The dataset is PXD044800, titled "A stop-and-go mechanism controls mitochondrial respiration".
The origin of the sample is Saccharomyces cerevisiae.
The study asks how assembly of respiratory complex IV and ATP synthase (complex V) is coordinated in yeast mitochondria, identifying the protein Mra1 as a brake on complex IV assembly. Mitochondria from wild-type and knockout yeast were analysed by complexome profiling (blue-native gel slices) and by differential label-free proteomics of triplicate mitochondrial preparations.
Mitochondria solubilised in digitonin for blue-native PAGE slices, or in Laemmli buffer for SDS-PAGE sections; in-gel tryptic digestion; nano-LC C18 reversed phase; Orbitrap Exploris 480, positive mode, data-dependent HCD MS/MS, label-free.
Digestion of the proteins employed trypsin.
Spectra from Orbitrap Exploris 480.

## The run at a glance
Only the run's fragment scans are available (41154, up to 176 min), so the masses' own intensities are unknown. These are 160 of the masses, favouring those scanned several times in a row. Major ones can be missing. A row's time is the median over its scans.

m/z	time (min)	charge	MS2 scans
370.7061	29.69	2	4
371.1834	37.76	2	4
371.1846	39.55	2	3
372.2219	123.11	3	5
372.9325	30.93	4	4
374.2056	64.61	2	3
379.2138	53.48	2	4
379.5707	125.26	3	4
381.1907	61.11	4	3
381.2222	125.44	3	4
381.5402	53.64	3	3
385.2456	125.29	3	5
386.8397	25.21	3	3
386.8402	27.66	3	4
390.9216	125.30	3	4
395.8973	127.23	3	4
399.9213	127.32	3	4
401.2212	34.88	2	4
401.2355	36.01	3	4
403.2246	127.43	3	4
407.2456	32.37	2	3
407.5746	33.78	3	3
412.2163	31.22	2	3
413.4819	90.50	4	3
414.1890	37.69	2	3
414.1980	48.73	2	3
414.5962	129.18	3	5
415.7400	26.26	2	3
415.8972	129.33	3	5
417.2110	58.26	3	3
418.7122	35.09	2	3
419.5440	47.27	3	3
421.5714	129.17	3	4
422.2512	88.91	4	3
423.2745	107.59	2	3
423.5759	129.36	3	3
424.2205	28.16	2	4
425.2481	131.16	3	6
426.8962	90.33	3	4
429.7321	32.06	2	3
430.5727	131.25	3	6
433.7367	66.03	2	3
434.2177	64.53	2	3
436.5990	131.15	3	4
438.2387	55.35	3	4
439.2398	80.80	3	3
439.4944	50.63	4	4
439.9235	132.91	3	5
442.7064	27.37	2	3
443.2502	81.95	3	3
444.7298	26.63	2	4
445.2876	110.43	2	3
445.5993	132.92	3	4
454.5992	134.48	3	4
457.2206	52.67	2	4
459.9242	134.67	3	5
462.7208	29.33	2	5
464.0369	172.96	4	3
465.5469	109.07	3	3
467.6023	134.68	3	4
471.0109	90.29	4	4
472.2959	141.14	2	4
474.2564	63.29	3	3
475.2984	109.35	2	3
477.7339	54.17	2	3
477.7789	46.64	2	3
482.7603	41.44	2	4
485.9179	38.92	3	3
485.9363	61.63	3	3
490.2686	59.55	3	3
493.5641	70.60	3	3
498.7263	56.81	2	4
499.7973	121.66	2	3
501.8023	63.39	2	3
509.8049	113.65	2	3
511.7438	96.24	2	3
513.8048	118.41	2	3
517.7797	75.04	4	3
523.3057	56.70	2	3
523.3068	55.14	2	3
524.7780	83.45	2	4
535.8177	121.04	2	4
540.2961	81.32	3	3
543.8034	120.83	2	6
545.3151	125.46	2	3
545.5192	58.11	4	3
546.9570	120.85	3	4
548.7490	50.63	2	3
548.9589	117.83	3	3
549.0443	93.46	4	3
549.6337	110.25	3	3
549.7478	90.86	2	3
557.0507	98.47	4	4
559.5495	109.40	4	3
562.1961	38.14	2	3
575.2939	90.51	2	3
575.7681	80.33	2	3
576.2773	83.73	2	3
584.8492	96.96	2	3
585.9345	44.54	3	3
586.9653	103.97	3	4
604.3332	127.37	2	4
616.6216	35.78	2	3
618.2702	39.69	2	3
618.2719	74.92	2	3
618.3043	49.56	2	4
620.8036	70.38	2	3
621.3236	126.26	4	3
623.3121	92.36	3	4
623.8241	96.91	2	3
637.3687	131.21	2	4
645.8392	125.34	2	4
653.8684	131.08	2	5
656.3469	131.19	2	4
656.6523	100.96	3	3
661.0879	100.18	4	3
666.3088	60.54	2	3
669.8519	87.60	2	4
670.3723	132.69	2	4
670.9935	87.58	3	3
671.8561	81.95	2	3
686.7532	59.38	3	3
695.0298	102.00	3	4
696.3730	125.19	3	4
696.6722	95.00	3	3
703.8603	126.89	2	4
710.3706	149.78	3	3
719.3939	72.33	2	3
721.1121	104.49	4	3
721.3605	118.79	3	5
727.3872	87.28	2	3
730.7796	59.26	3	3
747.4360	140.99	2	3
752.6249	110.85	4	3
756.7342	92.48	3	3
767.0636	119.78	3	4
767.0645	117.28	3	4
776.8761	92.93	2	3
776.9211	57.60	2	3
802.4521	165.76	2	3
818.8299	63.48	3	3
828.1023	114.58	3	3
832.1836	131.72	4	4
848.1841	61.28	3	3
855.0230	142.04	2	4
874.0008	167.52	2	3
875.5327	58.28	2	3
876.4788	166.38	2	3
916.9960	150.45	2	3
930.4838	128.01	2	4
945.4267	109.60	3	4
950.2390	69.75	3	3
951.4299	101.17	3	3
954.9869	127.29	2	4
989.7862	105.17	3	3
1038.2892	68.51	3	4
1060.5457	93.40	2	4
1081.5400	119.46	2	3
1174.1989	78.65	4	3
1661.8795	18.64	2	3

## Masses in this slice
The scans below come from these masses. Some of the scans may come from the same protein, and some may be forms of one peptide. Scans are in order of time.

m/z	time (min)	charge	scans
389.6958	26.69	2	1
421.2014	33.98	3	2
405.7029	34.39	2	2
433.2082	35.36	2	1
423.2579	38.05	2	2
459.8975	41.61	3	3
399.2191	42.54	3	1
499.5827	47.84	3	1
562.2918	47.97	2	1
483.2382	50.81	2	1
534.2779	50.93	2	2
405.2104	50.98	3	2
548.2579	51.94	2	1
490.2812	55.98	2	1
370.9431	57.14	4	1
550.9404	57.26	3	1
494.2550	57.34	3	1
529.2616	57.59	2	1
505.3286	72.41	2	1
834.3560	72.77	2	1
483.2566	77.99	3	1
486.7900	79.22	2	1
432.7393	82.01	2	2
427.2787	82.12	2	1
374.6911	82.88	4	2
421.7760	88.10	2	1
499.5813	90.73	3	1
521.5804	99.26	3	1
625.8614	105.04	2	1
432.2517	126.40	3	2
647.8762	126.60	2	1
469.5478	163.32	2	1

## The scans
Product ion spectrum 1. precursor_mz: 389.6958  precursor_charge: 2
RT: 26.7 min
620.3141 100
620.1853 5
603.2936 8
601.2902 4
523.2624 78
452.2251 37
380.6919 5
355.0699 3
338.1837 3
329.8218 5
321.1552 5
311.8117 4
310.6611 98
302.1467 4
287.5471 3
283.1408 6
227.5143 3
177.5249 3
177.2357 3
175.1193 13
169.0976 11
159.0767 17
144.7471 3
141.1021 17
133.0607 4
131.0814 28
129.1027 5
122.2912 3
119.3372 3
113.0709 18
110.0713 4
Sequence: GTPANYR [99%]
Annotated peaks: 175.12 y1 | 338.18 y2 | 452.23 y3 | 523.26 y4 | 620.31 y5 | 310.66 y5 2+ | 159.08 b2 | 321.16 y2-NH3 | 603.29 y5-NH3 | 302.15 y5-NH3 2+ | 131.08 a2 | 380.69 parent-H2O 2+ | 141.10 int. PA-CO | 169.10 int. PA | 283.14 int. PAN

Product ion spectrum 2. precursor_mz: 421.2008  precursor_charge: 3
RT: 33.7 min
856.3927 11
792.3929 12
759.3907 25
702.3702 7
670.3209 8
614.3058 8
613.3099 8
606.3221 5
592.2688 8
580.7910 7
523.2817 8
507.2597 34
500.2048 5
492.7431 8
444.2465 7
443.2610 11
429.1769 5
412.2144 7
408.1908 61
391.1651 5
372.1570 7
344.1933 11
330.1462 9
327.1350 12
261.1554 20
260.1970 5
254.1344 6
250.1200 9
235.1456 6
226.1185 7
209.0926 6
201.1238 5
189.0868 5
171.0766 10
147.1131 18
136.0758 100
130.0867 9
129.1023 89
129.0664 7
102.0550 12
Sequence: NYKGEYVM(+15.99)NK [99%]
Annotated peaks: 147.11 y1 | 261.16 y2 | 408.19 y3 | 507.26 y4 | 254.13 y4 2+ | 670.32 y5 | 856.39 y7 | 492.74 y8 2+ | 592.27 b5 | 129.10 y1-H2O | 130.09 y1-NH3 | 344.19 y3-CH4SO | 391.17 y3-NH3 | 443.26 y4-CH4SO | 606.32 y5-CH4SO | 792.39 y7-CH4SO | 250.12 a2 | 102.06 immonium E | 136.08 immonium Y

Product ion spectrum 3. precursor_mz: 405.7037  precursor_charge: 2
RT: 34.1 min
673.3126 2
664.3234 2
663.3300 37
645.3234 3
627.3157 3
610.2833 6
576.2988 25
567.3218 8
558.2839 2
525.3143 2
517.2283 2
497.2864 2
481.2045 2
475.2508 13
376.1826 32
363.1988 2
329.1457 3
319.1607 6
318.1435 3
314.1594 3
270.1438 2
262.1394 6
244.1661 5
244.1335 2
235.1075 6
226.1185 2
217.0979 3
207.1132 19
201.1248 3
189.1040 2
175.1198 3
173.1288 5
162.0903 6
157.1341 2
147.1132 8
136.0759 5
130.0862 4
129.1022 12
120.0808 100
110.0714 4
Sequence: FSTVGGDK [99%]
Annotated peaks: 147.11 y1 | 262.14 y2 | 319.16 y3 | 376.18 y4 | 475.25 y5 | 576.30 y6 | 663.33 y7 | 235.11 b2 | 129.10 y1-H2O | 130.09 y1-NH3 | 558.28 y6-H2O | 645.32 y7-H2O | 217.10 b2-H2O | 318.14 b3-H2O | 207.11 a2 | 173.13 int. TV-CO | 201.12 int. TV | 329.15 int. VGGD | 120.08 immonium F

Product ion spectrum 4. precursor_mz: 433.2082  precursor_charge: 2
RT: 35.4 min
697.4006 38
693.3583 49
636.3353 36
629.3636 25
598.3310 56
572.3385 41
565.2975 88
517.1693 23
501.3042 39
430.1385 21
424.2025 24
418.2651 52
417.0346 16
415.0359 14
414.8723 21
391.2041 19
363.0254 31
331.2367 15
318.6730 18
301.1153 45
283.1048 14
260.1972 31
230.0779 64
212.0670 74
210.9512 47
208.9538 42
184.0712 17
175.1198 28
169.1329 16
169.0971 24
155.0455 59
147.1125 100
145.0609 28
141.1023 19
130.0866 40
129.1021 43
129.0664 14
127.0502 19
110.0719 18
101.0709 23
Sequence: (+27.99)-GSGAM(+15.99)SAIK [90%]
Annotated peaks: 147.11 y1 | 260.20 y2 | 331.24 y3 | 418.27 y4 | 565.30 y5 | 636.34 y6 | 318.67 y6 2+ | 693.36 y7 | 230.08 b3 | 301.12 b4 | 129.10 y1-H2O | 130.09 y1-NH3 | 501.30 y5-CH4SO | 572.34 y6-CH4SO | 629.36 y7-CH4SO | 155.05 b2-H2O | 212.07 b3-H2O | 283.10 b4-H2O | 430.14 b5-H2O | 517.17 b6-H2O | 145.06 a2 | 424.20 parent-H2O 2+ | 101.07 int. GA-CO | 129.07 int. GA

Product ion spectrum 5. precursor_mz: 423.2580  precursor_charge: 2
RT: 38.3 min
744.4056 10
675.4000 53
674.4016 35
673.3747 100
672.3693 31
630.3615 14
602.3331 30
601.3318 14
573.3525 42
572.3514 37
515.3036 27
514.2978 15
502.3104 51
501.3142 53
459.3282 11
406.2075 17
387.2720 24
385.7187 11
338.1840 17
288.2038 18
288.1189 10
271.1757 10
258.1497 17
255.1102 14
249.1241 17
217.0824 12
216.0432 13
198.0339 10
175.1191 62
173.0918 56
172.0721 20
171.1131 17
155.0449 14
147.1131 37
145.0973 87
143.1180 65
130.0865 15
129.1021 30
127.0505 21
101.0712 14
Sequence: GLSEAIKK [90%]
Annotated peaks: 147.11 y1 | 459.33 y4 | 675.40 y6 | 171.11 b2 | 258.15 b3 | 129.10 y1-H2O | 130.09 y1-NH3 | 143.12 a2

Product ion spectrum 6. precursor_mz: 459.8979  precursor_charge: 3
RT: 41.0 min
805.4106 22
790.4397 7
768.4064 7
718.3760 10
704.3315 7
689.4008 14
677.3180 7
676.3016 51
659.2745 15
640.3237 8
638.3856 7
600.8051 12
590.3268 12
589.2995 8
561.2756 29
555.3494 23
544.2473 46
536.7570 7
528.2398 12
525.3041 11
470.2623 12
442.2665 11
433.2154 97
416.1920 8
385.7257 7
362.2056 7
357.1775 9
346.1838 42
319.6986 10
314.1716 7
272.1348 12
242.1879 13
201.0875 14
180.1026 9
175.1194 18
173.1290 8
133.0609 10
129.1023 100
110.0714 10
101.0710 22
Sequence: LKAELM(+15.99)DQSGNR [98%]
Annotated peaks: 175.12 y1 | 346.18 y3 | 433.22 y4 | 561.28 y5 | 676.30 y6 | 242.19 b2 | 442.27 b4 | 555.35 b5 | 272.13 y2-NH3 | 416.19 y4-NH3 | 544.25 y5-NH3 | 659.27 y6-NH3 | 638.39 b6-CH4SO | 536.76 b10-NH3 2+ | 201.09 int. AE | 314.17 int. AEL | 101.07 immonium Q

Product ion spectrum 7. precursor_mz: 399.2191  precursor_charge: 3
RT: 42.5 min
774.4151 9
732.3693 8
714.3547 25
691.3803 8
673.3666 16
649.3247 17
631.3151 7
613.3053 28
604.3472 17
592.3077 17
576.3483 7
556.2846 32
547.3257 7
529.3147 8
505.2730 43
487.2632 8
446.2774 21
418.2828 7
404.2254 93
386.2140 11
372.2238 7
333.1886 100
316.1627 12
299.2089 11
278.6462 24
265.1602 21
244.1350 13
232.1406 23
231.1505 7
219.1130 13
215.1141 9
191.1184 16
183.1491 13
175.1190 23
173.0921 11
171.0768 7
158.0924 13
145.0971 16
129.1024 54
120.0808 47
Sequence: KVAFTGSTATGR [99%]
Annotated peaks: 175.12 y1 | 232.14 y2 | 333.19 y3 | 404.23 y4 | 505.27 y5 | 592.31 y6 | 649.32 y7 | 299.21 b3 | 446.28 b4 | 547.33 b5 | 604.35 b6 | 691.38 b7 | 158.09 y1-NH3 | 215.11 y2-NH3 | 316.16 y3-NH3 | 386.21 y4-H2O | 487.26 y5-H2O | 244.14 y5-H2O 2+ | 631.32 y7-H2O | 732.37 y8-H2O | 529.31 b5-H2O | 265.16 b5-H2O 2+ | 673.37 b7-H2O | 774.42 b8-H2O | 418.28 a4 | 576.35 a6 | 145.10 int. TA-CO | 173.09 int. TA | 191.12 int. AF-CO | 219.11 int. AF | 120.08 immonium F

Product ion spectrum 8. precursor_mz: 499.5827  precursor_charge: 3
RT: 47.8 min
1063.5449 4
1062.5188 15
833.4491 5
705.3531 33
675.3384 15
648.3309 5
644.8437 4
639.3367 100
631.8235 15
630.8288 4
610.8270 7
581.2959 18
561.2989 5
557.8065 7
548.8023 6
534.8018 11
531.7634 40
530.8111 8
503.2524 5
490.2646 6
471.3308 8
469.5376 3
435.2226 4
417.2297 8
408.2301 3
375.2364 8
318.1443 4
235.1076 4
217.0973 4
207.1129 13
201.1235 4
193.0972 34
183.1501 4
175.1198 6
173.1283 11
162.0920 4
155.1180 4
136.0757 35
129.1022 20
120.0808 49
Compared with scan 3, this peptide measures about 686.33 Da heavier. The peaks in common include that scan's b2. Shifted by that mass: scan 3's y1 to 833.45 (y8 here), y4 to 1062.52 (y11 here).
Sequence: FSTVGGDKGSADTVR [99%]
Annotated peaks: 175.12 y1 | 375.24 y3 | 490.26 y4 | 561.30 y5 | 648.33 y6 | 705.35 y7 | 833.45 y8 | 417.23 y8 2+ | 503.25 y10 2+ | 1062.52 y11 | 531.76 y11 2+ | 581.30 y12 2+ | 631.82 y13 2+ | 675.34 y14 2+ | 235.11 b2 | 435.22 b4 | 217.10 b2-H2O | 318.14 b3-H2O | 207.11 a2 | 173.13 int. TV-CO | 201.12 int. TV | 120.08 immonium F

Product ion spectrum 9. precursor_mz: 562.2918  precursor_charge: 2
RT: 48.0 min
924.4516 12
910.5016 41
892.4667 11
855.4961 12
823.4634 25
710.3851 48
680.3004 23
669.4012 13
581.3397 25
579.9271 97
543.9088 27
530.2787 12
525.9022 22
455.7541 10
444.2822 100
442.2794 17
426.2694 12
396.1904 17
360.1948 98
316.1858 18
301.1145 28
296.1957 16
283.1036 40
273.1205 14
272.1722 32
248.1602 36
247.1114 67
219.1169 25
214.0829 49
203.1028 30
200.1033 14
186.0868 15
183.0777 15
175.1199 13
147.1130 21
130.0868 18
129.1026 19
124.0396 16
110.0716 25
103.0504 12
Sequence: (+27.99)-GQSLEHPVTK [90%]
Annotated peaks: 147.11 y1 | 248.16 y2 | 444.28 y4 | 581.34 y5 | 710.39 y6 | 823.46 y7 | 910.50 y8 | 455.75 y8 2+ | 214.08 b2 | 301.11 b3 | 680.30 b6 | 129.10 y1-H2O | 130.09 y1-NH3 | 426.27 y4-H2O | 283.10 b3-H2O | 396.19 b4-H2O | 186.09 a2 | 273.12 a3 | 110.07 immonium H

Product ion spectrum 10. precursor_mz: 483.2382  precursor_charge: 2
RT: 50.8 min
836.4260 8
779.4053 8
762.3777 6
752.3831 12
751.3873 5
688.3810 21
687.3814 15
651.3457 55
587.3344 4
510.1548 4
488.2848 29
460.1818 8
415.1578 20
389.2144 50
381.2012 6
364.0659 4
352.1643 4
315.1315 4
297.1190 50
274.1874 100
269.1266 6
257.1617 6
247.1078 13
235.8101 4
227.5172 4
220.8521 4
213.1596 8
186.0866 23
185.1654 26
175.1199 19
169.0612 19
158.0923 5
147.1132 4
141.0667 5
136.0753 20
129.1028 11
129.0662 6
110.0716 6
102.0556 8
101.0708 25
Sequence: EGQYVDVR [99%]
Annotated peaks: 175.12 y1 | 274.19 y2 | 389.21 y3 | 488.28 y4 | 651.35 y5 | 779.41 y6 | 836.43 y7 | 315.13 b3 | 158.09 y1-NH3 | 257.16 y2-NH3 | 762.38 y6-NH3 | 381.20 y6-H2O 2+ | 169.06 b2-H2O | 297.12 b3-H2O | 460.18 b4-H2O | 102.06 a1 | 186.09 int. GQ | 101.07 immonium Q | 136.08 immonium Y

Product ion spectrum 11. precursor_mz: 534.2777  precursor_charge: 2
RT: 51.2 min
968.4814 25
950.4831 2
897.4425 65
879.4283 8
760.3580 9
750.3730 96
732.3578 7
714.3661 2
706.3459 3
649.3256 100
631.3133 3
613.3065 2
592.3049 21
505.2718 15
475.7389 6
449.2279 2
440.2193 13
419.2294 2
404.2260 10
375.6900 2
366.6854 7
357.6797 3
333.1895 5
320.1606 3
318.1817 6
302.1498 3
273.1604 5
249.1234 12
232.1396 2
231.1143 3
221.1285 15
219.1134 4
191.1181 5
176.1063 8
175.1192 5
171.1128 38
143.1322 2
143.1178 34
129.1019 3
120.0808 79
Relative to scan 7, this peptide measures about 128.09 Da lighter. Recurring here: that scan's y1, y2, y3, y4, y5, y6 and y7. Shifted by that mass: scan 7's b3 to 171.11 (b2 here), b4 to 318.18 (b3 here), b5 to 419.23 (b4 here).
Sequence: VAFTGSTATGR [99%]
Annotated peaks: 175.12 y1 | 232.14 y2 | 333.19 y3 | 404.23 y4 | 505.27 y5 | 592.30 y6 | 649.33 y7 | 750.37 y8 | 375.69 y8 2+ | 897.44 y9 | 449.23 y9 2+ | 968.48 y10 | 171.11 b2 | 318.18 b3 | 419.23 b4 | 631.31 y7-H2O | 732.36 y8-H2O | 366.69 y8-H2O 2+ | 879.43 y9-H2O | 440.22 y9-H2O 2+ | 475.74 y10-H2O 2+ | 143.12 a2 | 191.12 int. AF-CO | 219.11 int. AF | 221.13 int. FT-CO | 231.11 int. FT-H2O | 249.12 int. FT | 302.15 int. AFT-H2O | 320.16 int. AFT | 120.08 immonium F

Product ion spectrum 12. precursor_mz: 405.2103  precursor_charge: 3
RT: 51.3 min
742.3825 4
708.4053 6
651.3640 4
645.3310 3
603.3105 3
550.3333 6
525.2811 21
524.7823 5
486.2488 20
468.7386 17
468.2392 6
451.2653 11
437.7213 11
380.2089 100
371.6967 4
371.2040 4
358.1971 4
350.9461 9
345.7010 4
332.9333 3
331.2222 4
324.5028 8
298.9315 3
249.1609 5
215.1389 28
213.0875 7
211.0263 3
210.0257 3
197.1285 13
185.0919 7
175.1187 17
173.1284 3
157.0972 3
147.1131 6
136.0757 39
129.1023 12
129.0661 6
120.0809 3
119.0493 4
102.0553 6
Sequence: ELPDPTTERR [99%]
Annotated peaks: 175.12 y1 | 331.22 y2 | 380.21 y6 2+ | 437.72 y7 2+ | 486.25 y8 2+ | 324.50 y8 3+ | 645.33 y5-NH3 | 742.38 y6-NH3 | 371.20 y6-H2O 2+ | 371.70 y6-NH3 2+ | 102.06 a1 | 215.14 a2 | 185.09 int. PD-CO | 213.09 int. PD

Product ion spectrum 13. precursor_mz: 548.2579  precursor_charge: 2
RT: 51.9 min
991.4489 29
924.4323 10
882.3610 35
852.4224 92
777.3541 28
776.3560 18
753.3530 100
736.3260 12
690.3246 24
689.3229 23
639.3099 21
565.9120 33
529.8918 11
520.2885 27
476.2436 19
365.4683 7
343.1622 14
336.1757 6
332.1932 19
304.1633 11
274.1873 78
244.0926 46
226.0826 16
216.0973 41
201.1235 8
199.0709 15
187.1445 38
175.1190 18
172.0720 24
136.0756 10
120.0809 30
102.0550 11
Sequence: NEVNYSDVR [99%]
Annotated peaks: 175.12 y1 | 274.19 y2 | 476.24 y4 | 639.31 y5 | 753.35 y6 | 852.42 y7 | 244.09 b2 | 343.16 b3 | 736.33 y6-NH3 | 226.08 b2-H2O | 216.10 a2 | 102.06 immonium E | 136.08 immonium Y

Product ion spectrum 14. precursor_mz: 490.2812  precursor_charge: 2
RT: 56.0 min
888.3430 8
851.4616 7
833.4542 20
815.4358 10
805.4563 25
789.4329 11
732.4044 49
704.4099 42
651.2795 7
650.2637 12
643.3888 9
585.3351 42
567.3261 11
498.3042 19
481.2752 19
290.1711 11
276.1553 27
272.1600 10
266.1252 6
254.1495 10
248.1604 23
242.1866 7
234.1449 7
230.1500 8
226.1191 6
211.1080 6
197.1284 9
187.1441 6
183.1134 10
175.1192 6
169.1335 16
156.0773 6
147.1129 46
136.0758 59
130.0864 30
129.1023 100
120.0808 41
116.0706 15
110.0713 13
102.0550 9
Sequence: KLQQSTFK [45%] or KLQQSFTK [45%] or RVLESFTK [5%]
Annotated peaks, assuming the first: 147.11 y1 | 851.46 y7 | 242.19 b2 | 498.30 b4 | 585.34 b5 | 833.45 b7 | 129.10 y1-H2O | 130.09 y1-NH3 | 567.33 b5-H2O | 815.44 b7-H2O | 805.46 a7 | 481.28 parent-H2O 2+ | 120.08 immonium F

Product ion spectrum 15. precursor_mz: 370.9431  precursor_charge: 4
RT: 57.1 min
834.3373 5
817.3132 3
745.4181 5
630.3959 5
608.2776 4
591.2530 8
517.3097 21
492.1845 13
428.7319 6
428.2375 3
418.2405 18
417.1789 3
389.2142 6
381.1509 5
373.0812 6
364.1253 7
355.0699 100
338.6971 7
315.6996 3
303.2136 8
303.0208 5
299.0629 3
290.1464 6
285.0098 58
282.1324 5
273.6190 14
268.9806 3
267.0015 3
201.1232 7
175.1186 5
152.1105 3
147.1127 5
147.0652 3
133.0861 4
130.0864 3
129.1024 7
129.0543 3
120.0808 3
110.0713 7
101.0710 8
Sequence: QDHQVQDLVDRK [99%]
Annotated peaks: 147.11 y1 | 303.21 y2 | 152.11 y2 2+ | 418.24 y3 | 517.31 y4 | 630.40 y5 | 315.70 y5 2+ | 745.42 y6 | 381.15 b3 | 608.28 b5 | 129.10 y1-H2O | 130.09 y1-NH3 | 428.24 y7-H2O 2+ | 428.73 y7-NH3 2+ | 364.13 b3-NH3 | 492.18 b4-NH3 | 591.25 b5-NH3 | 834.34 b7-NH3 | 417.18 b7-H2O 2+ | 101.07 a1 | 110.07 immonium H

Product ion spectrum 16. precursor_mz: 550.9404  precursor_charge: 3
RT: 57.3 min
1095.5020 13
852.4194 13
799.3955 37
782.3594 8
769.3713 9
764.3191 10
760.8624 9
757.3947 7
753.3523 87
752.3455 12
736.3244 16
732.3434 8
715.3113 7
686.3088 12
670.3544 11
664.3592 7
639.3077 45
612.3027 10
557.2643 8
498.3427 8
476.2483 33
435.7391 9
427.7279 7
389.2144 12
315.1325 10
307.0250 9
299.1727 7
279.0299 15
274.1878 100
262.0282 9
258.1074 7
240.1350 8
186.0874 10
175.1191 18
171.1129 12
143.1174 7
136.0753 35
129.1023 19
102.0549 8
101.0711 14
Compared with scan 13, the neutral mass is about 555.30 Da heavier. Shared peaks include that scan's y1, y2, y4, y5, y6 and y7. Moved by the same mass: scan 13's b2 to 799.40 (b7 here).
Sequence: LGQEKNEVNYSDVR [99%]
Annotated peaks: 175.12 y1 | 274.19 y2 | 389.21 y3 | 476.25 y4 | 639.31 y5 | 753.35 y6 | 852.42 y7 | 1095.50 y9 | 612.30 y10 2+ | 769.37 y13 2+ | 171.11 b2 | 299.17 b3 | 670.35 b6 | 799.40 b7 | 736.32 y6-NH3 | 732.34 y12-NH3 2+ | 760.86 y13-NH3 2+ | 782.36 b7-NH3 | 143.12 a2 | 186.09 int. GQ | 258.11 int. QE | 315.13 int. GQE | 101.07 immonium Q | 102.05 immonium E | 136.08 immonium Y

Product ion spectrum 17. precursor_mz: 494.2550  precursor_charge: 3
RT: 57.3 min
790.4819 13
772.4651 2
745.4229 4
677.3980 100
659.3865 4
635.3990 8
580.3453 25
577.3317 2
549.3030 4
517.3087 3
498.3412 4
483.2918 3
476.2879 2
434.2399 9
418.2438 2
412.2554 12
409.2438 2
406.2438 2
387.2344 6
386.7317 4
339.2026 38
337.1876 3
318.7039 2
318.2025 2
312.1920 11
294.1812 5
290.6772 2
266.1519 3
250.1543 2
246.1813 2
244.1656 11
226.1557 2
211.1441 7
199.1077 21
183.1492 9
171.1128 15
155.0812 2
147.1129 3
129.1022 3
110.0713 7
The same neutral mass as scan 15, in a different charge state and at about the same time. The peaks in common include that scan's y1, y3, y4 and y6.
Sequence: QDHQVQDLVDRK [90%]
Annotated peaks: 147.11 y1 | 418.24 y3 | 517.31 y4 | 745.42 y6 | 129.10 y1-H2O | 250.15 y4-H2O 2+ | 110.07 immonium H

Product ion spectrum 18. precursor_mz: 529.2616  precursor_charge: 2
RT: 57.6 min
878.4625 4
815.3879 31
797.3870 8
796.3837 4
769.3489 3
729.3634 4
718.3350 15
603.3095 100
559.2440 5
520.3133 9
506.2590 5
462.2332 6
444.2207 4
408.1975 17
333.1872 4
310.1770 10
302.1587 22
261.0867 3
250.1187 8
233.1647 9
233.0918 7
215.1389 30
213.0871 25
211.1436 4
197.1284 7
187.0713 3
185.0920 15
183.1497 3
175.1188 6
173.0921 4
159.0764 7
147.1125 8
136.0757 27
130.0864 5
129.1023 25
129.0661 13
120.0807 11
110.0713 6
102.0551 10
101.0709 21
Compared with scan 12, the neutral mass is about 156.10 Da lighter. Shared peaks include that scan's y1. Moved by the same mass, divided by the ion's charge: that scan's y6 2+ to 302.16 (y5 2+ here), y8 2+ to 408.20 (y7 2+ here).
Sequence: ELPDPTTER [99%]
Annotated peaks: 175.12 y1 | 506.26 y4 | 603.31 y5 | 302.16 y5 2+ | 718.34 y6 | 815.39 y7 | 408.20 y7 2+ | 102.06 a1 | 215.14 a2 | 183.15 int. LP-CO | 185.09 int. PD-CO | 211.14 int. LP | 213.09 int. PD

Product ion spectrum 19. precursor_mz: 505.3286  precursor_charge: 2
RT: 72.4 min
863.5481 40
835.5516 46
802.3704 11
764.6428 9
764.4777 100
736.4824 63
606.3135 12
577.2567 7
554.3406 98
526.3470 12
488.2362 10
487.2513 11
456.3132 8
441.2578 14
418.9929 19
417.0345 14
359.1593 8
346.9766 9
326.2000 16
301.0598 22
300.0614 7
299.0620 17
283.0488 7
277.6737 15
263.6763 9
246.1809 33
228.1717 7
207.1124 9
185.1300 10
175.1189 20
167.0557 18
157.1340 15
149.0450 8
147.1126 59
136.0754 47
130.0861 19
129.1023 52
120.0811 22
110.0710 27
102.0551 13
Sequence: RLNGLPIVK [85%]
Annotated peaks: 147.11 y1 | 246.18 y2 | 456.31 y4 | 441.26 b4 | 554.34 b5 | 277.67 b5 2+ | 326.20 b6 2+ | 764.48 b7 | 863.55 b8 | 129.10 y1-H2O | 130.09 y1-NH3 | 228.17 y2-H2O | 526.35 a5 | 736.48 a7 | 835.55 a8

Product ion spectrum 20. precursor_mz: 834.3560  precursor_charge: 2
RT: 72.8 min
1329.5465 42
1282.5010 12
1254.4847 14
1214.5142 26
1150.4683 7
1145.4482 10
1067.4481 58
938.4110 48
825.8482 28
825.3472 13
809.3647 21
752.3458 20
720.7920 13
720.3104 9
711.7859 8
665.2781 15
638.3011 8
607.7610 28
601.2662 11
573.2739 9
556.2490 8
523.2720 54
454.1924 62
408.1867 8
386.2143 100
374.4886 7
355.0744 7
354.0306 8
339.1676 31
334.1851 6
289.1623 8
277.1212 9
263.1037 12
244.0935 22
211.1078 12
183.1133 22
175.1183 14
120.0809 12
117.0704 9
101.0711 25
Sequence: unidentified

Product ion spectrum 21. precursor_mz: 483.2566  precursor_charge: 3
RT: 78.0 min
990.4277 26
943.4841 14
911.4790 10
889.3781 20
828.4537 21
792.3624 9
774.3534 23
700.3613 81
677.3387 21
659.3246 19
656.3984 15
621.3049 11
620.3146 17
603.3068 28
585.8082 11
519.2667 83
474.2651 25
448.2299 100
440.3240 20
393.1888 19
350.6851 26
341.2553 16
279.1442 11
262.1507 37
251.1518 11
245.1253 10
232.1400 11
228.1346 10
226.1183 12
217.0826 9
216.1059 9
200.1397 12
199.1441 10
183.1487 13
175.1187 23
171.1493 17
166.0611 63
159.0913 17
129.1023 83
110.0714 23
Sequence: KLVVTDDGTAWSR [99%]
Annotated peaks: 175.12 y1 | 262.15 y2 | 448.23 y3 | 519.27 y4 | 620.31 y5 | 677.34 y6 | 792.36 y7 | 341.26 b3 | 440.32 b4 | 656.40 b6 | 245.13 y2-NH3 | 216.11 y3-NH3 2+ | 659.32 y6-H2O | 774.35 y7-H2O | 889.38 y8-H2O | 990.43 y9-H2O | 911.48 b9-H2O | 171.15 int. VV-CO | 199.14 int. VV | 217.08 int. TD | 159.09 immonium W

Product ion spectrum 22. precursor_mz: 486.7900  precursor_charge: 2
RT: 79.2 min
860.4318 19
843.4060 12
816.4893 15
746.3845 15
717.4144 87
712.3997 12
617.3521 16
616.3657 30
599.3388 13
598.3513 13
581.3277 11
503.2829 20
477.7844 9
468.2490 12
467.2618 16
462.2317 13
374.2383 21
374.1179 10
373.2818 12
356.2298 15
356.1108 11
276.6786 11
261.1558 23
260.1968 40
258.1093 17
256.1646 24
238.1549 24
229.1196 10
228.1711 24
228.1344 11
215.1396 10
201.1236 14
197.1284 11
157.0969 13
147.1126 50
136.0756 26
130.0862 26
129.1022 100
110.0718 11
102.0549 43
Sequence: (+27.99)-KVTLELGGK [90%]
Annotated peaks: 147.11 y1 | 261.16 y3 | 374.24 y4 | 503.28 y5 | 616.37 y6 | 717.41 y7 | 816.49 y8 | 157.10 b1 | 256.16 b2 | 599.34 b5 | 130.09 y1-NH3 | 356.23 y4-H2O | 598.35 y6-H2O | 238.15 b2-H2O | 581.33 b5-H2O | 129.10 a1 | 228.17 a2 | 477.78 parent-H2O 2+ | 197.13 int. TL-H2O | 201.12 int. VT | 215.14 int. TL | 228.13 int. LGG | 102.05 immonium E

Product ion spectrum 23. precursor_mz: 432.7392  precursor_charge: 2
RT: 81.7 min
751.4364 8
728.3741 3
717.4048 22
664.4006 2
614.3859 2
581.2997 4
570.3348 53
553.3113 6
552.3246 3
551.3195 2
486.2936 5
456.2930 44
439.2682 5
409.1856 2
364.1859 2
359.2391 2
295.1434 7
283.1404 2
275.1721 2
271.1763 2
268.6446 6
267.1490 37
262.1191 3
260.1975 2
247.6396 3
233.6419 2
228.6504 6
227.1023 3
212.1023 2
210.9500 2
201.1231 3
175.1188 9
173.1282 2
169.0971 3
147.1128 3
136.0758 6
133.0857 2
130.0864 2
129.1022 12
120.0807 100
Sequence: FFNPAIR [99%]
Annotated peaks: 175.12 y1 | 359.24 y3 | 456.29 y4 | 228.65 y4 2+ | 570.33 y5 | 717.40 y6 | 295.14 b2 | 409.19 b3 | 271.18 y2-NH3 | 439.27 y4-NH3 | 553.31 y5-NH3 | 267.15 a2 | 169.10 int. PA | 212.10 int. NP | 262.12 int. FN | 283.14 int. NPA | 120.08 immonium F

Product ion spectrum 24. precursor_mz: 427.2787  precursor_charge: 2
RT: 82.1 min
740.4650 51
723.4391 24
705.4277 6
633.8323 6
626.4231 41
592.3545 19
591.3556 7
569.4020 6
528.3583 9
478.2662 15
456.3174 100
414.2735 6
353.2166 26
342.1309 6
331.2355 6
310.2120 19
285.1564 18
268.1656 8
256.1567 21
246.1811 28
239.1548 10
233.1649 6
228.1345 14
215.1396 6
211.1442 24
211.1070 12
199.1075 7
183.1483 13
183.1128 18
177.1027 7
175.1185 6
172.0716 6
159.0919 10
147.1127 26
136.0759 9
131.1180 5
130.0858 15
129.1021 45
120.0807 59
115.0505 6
Relative to scan 19, the neutral mass is about 156.10 Da lighter. Shared peaks include scan 19's y1, y2 and y4. Shifted by that mass: scan 19's b4 to 285.16 (b3 here).
Sequence: LNGLPIVK [99%]
Annotated peaks: 147.11 y1 | 246.18 y2 | 456.32 y4 | 569.40 y5 | 626.42 y6 | 740.47 y7 | 228.13 b2 | 285.16 b3 | 129.10 y1-H2O | 130.09 y1-NH3 | 723.44 y7-NH3 | 211.11 b2-NH3 | 478.27 b5-NH3 | 591.36 b6-NH3 | 172.07 int. NG | 183.15 int. LP-CO | 211.14 int. LP | 268.17 int. GLP | 310.21 int. PIV

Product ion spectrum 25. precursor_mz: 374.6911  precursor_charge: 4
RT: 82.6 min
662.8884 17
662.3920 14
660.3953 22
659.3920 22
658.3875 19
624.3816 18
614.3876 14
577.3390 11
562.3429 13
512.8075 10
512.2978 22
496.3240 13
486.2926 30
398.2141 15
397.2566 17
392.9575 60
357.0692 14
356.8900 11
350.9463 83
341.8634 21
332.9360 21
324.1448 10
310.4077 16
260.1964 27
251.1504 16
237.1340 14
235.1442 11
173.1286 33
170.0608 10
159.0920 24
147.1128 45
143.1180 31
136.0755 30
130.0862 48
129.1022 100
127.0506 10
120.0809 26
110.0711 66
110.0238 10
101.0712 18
Sequence: NGDWHYVQVHIK [99%]
Annotated peaks: 147.11 y1 | 260.20 y2 | 397.26 y3 | 496.32 y4 | 624.38 y5 | 341.86 y8 3+ | 129.10 y1-H2O | 130.09 y1-NH3 | 101.07 immonium Q | 110.07 immonium H | 136.08 immonium Y | 159.09 immonium W

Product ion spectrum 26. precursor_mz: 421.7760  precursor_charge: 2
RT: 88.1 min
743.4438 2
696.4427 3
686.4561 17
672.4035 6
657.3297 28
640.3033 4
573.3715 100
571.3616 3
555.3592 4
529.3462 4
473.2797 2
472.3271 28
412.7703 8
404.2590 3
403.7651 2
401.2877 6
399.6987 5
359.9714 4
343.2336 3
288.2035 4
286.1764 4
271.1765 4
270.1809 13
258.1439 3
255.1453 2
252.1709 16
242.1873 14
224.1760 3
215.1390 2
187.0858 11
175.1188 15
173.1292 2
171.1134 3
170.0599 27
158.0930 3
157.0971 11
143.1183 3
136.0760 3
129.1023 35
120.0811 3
Sequence: KIEALIR [99%]
Annotated peaks: 175.12 y1 | 288.20 y2 | 401.29 y3 | 472.33 y4 | 242.19 b2 | 555.36 b5 | 158.09 y1-NH3 | 271.18 y2-NH3 | 696.44 y6-H2O | 224.18 b2-H2O | 343.23 a3 | 412.77 parent-H2O 2+

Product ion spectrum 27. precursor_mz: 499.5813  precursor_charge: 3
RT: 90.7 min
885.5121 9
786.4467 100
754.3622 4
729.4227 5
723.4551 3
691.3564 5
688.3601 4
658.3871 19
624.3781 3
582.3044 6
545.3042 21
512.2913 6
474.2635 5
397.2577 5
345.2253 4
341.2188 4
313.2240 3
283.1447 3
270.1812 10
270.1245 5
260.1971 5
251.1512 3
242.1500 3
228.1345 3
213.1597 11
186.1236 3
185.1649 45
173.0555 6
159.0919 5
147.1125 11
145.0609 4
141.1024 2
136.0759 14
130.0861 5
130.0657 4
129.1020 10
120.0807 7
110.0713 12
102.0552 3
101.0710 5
Compared with scan 25, the neutral mass is about 0.99 Da heavier. Recurring here: scan 25's y1, y2, y3 and y5.
Sequence: N(+0.98)GDWHYVQVHIK [99%]
Annotated peaks: 147.11 y1 | 260.20 y2 | 397.26 y3 | 624.38 y5 | 723.46 y6 | 512.29 y8 2+ | 691.36 y11 2+ | 173.06 b2 | 129.10 y1-H2O | 130.09 y1-NH3 | 145.06 a2 | 101.07 immonium Q | 110.07 immonium H | 136.08 immonium Y | 159.09 immonium W

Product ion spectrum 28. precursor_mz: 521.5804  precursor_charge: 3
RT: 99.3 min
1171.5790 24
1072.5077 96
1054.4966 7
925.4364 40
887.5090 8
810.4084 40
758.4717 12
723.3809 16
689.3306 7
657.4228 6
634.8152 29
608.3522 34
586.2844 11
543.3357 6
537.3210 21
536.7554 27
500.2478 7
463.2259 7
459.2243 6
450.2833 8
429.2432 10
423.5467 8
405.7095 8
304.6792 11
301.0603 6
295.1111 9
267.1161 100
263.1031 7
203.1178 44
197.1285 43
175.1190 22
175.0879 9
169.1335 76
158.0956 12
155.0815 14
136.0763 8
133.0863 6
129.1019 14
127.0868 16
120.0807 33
Sequence: M(+15.99)FPVFDSDASFKR [99%]
Annotated peaks: 175.12 y1 | 450.28 y3 | 537.32 y4 | 608.35 y5 | 304.68 y5 2+ | 723.38 y6 | 810.41 y7 | 405.71 y7 2+ | 925.44 y8 | 463.23 y8 2+ | 1072.51 y9 | 536.76 y9 2+ | 1171.58 y10 | 586.28 y10 2+ | 634.82 y11 2+ | 423.55 y11 3+ | 295.11 b2 | 1054.50 y9-H2O | 689.33 b6-CH4SO | 267.12 a2 | 500.25 parent-CH4SO 3+ | 169.13 int. PV-CO | 197.13 int. PV | 263.10 int. FD | 459.22 int. PVFD | 120.08 immonium F

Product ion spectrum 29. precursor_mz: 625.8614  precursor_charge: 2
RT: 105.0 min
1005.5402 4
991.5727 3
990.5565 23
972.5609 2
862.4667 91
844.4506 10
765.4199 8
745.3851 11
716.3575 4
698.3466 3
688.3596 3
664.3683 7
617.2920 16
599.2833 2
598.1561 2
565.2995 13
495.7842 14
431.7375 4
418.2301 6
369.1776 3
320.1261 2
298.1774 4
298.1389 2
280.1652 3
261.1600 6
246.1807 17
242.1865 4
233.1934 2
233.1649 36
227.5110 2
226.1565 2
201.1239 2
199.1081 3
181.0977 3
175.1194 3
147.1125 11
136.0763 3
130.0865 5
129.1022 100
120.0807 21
Sequence: FIKPTVFGDVK [99%]
Annotated peaks: 147.11 y1 | 246.18 y2 | 418.23 y4 | 565.30 y5 | 664.37 y6 | 765.42 y7 | 862.47 y8 | 431.74 y8 2+ | 990.56 y9 | 495.78 y9 2+ | 261.16 b2 | 1005.54 b9 | 129.10 y1-H2O | 130.09 y1-NH3 | 844.45 y8-H2O | 972.56 y9-H2O | 233.16 a2 | 181.10 int. PT-H2O | 199.11 int. PT | 201.12 int. TV | 226.16 int. KP | 242.19 int. IK | 280.17 int. PTV-H2O | 298.18 int. PTV | 320.13 int. FGD | 617.29 int. PTVFGD | 120.08 immonium F

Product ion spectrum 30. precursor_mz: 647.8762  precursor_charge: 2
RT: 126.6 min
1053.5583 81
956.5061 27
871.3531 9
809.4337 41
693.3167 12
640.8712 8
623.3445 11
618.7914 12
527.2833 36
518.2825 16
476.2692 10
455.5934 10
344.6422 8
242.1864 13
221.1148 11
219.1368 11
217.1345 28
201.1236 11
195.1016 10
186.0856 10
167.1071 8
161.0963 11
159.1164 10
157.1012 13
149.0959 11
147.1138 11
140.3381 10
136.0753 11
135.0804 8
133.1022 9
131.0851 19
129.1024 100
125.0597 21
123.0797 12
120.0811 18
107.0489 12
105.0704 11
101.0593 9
Sequence: KLPFSVFDLTK [99%]
Annotated peaks: 147.11 y1 | 476.27 y4 | 623.34 y5 | 809.43 y7 | 956.51 y8 | 1053.56 y9 | 527.28 y9 2+ | 242.19 b2 | 129.10 y1-H2O | 518.28 y9-H2O 2+ | 120.08 immonium F

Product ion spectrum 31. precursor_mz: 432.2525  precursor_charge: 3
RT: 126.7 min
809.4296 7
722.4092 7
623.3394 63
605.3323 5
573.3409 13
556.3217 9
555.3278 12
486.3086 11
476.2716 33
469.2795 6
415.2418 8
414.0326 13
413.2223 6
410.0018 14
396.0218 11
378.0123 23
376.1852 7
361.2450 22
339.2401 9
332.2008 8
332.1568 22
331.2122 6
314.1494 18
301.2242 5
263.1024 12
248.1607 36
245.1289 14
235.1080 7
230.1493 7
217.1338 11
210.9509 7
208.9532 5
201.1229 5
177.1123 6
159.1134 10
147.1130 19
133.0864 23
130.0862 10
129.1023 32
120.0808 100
Same neutral mass as scan 30, at another charge and at about the same time. The peaks in common include scan 30's y1, y4 and y5.
Sequence: KLPFSVFDLTK [99%]
Annotated peaks: 147.11 y1 | 248.16 y2 | 361.25 y3 | 476.27 y4 | 623.34 y5 | 722.41 y6 | 339.24 b3 | 486.31 b4 | 573.34 b5 | 129.10 y1-H2O | 130.09 y1-NH3 | 230.15 y2-H2O | 605.33 y5-H2O | 469.28 b4-NH3 | 555.33 b5-H2O | 217.13 int. PF-CO | 235.11 int. FS | 245.13 int. PF | 263.10 int. FD | 376.19 int. FDL | 120.08 immonium F

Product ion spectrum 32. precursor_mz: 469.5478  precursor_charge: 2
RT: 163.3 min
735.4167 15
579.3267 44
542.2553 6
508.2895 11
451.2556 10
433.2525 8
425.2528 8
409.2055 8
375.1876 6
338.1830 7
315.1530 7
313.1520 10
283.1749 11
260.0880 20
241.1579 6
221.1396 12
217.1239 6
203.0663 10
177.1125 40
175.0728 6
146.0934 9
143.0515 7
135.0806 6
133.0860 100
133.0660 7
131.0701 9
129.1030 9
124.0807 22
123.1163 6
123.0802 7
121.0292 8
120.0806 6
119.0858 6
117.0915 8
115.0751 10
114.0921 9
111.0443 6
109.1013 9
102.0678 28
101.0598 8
Sequence: no peptide assigned

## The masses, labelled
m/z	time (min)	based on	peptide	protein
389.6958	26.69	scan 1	GTPANYR	CTA1
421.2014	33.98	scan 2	NYKGEYVM(+15.99)NK	MRPS35
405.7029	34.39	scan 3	FSTVGGDK	CTA1
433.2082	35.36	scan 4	(+27.99)-GSGAM(+15.99)SAIK	TIM17
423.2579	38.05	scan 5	GLSEAIKK	CTA1
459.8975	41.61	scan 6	LKAELM(+15.99)DQSGNR	FMP10
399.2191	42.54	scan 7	KVAFTGSTATGR	ALD4
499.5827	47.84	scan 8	FSTVGGDKGSADTVR	CTA1
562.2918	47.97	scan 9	(+27.99)-GQSLEHPVTK	MRPS35
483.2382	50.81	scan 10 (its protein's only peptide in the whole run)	EGQYVDVR	MRPL9 (rests on one peptide)
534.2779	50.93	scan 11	VAFTGSTATGR	ALD4
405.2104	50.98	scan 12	ELPDPTTERR	COA1
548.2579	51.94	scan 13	NEVNYSDVR	CTA1
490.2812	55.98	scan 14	KLQQSTFK (only a guess)	YSW1, if the peptide is right
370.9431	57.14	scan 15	QDHQVQDLVDRK	MIC12
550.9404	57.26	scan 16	LGQEKNEVNYSDVR	CTA1
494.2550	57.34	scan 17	QDHQVQDLVDRK	MIC12
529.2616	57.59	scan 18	ELPDPTTER	COA1
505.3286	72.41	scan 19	RLNGLPIVK	FMP10
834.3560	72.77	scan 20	unknown	-
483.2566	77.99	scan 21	KLVVTDDGTAWSR	MIC12
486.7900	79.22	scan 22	(+27.99)-KVTLELGGK	ALD4 (or a close relative)
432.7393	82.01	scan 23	FFNPAIR	CTA1
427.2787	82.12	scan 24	LNGLPIVK	FMP10
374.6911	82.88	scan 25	NGDWHYVQVHIK	CTA1
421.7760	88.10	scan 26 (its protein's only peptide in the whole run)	KIEALIR	PFS1 (rests on one peptide)
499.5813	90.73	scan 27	N(+0.98)GDWHYVQVHIK	CTA1
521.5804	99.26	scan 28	M(+15.99)FPVFDSDASFKR	MRPS35
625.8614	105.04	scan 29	FIKPTVFGDVK	ALD4
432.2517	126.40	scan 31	KLPFSVFDLTK	CTA1
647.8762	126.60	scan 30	KLPFSVFDLTK	CTA1
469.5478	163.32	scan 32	unknown	-

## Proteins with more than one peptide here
- Scans 1, 3, 5, 8, 13, 16, 23, 25, 27, 30 and 31: 9 peptides of Peroxisomal catalase A (CTA1, P15202). These scans cover residues 4-17, 108-122, 201-207, 223-234, 288-298, 380-386 and 492-499 of its 515 residues.
- Scans 2, 9 and 28: 3 peptides of Small ribosomal subunit protein mS45 (MRPS35, P53292). These scans cover residues 66-75, 95-104 and 215-227 of its 345 residues.
- Scans 6, 19 and 24: 3 peptides of Uncharacterized mitochondrial membrane protein FMP10 (FMP10, P40098). These scans cover residues 80-88 and 213-224 of its 244 residues.
- Scans 7, 11, 22 and 29: 4 peptides of Potassium-activated aldehyde dehydrogenase, mitochondrial (ALD4, P46367). These scans cover residues 263-274, 286-294 and 402-412 of its 519 residues. 1 of the peptides could also come from a close relative.
- Scans 12 and 18: 2 peptides of Cytochrome c oxidase assembly factor 1 (COA1, P40452). These scans cover residues 62-71 of its 197 residues.
- Scans 15, 17 and 21: 2 peptides of MICOS complex subunit MIC12 (MIC12, P38341). These scans cover residues 45-56 and 67-79 of its 106 residues.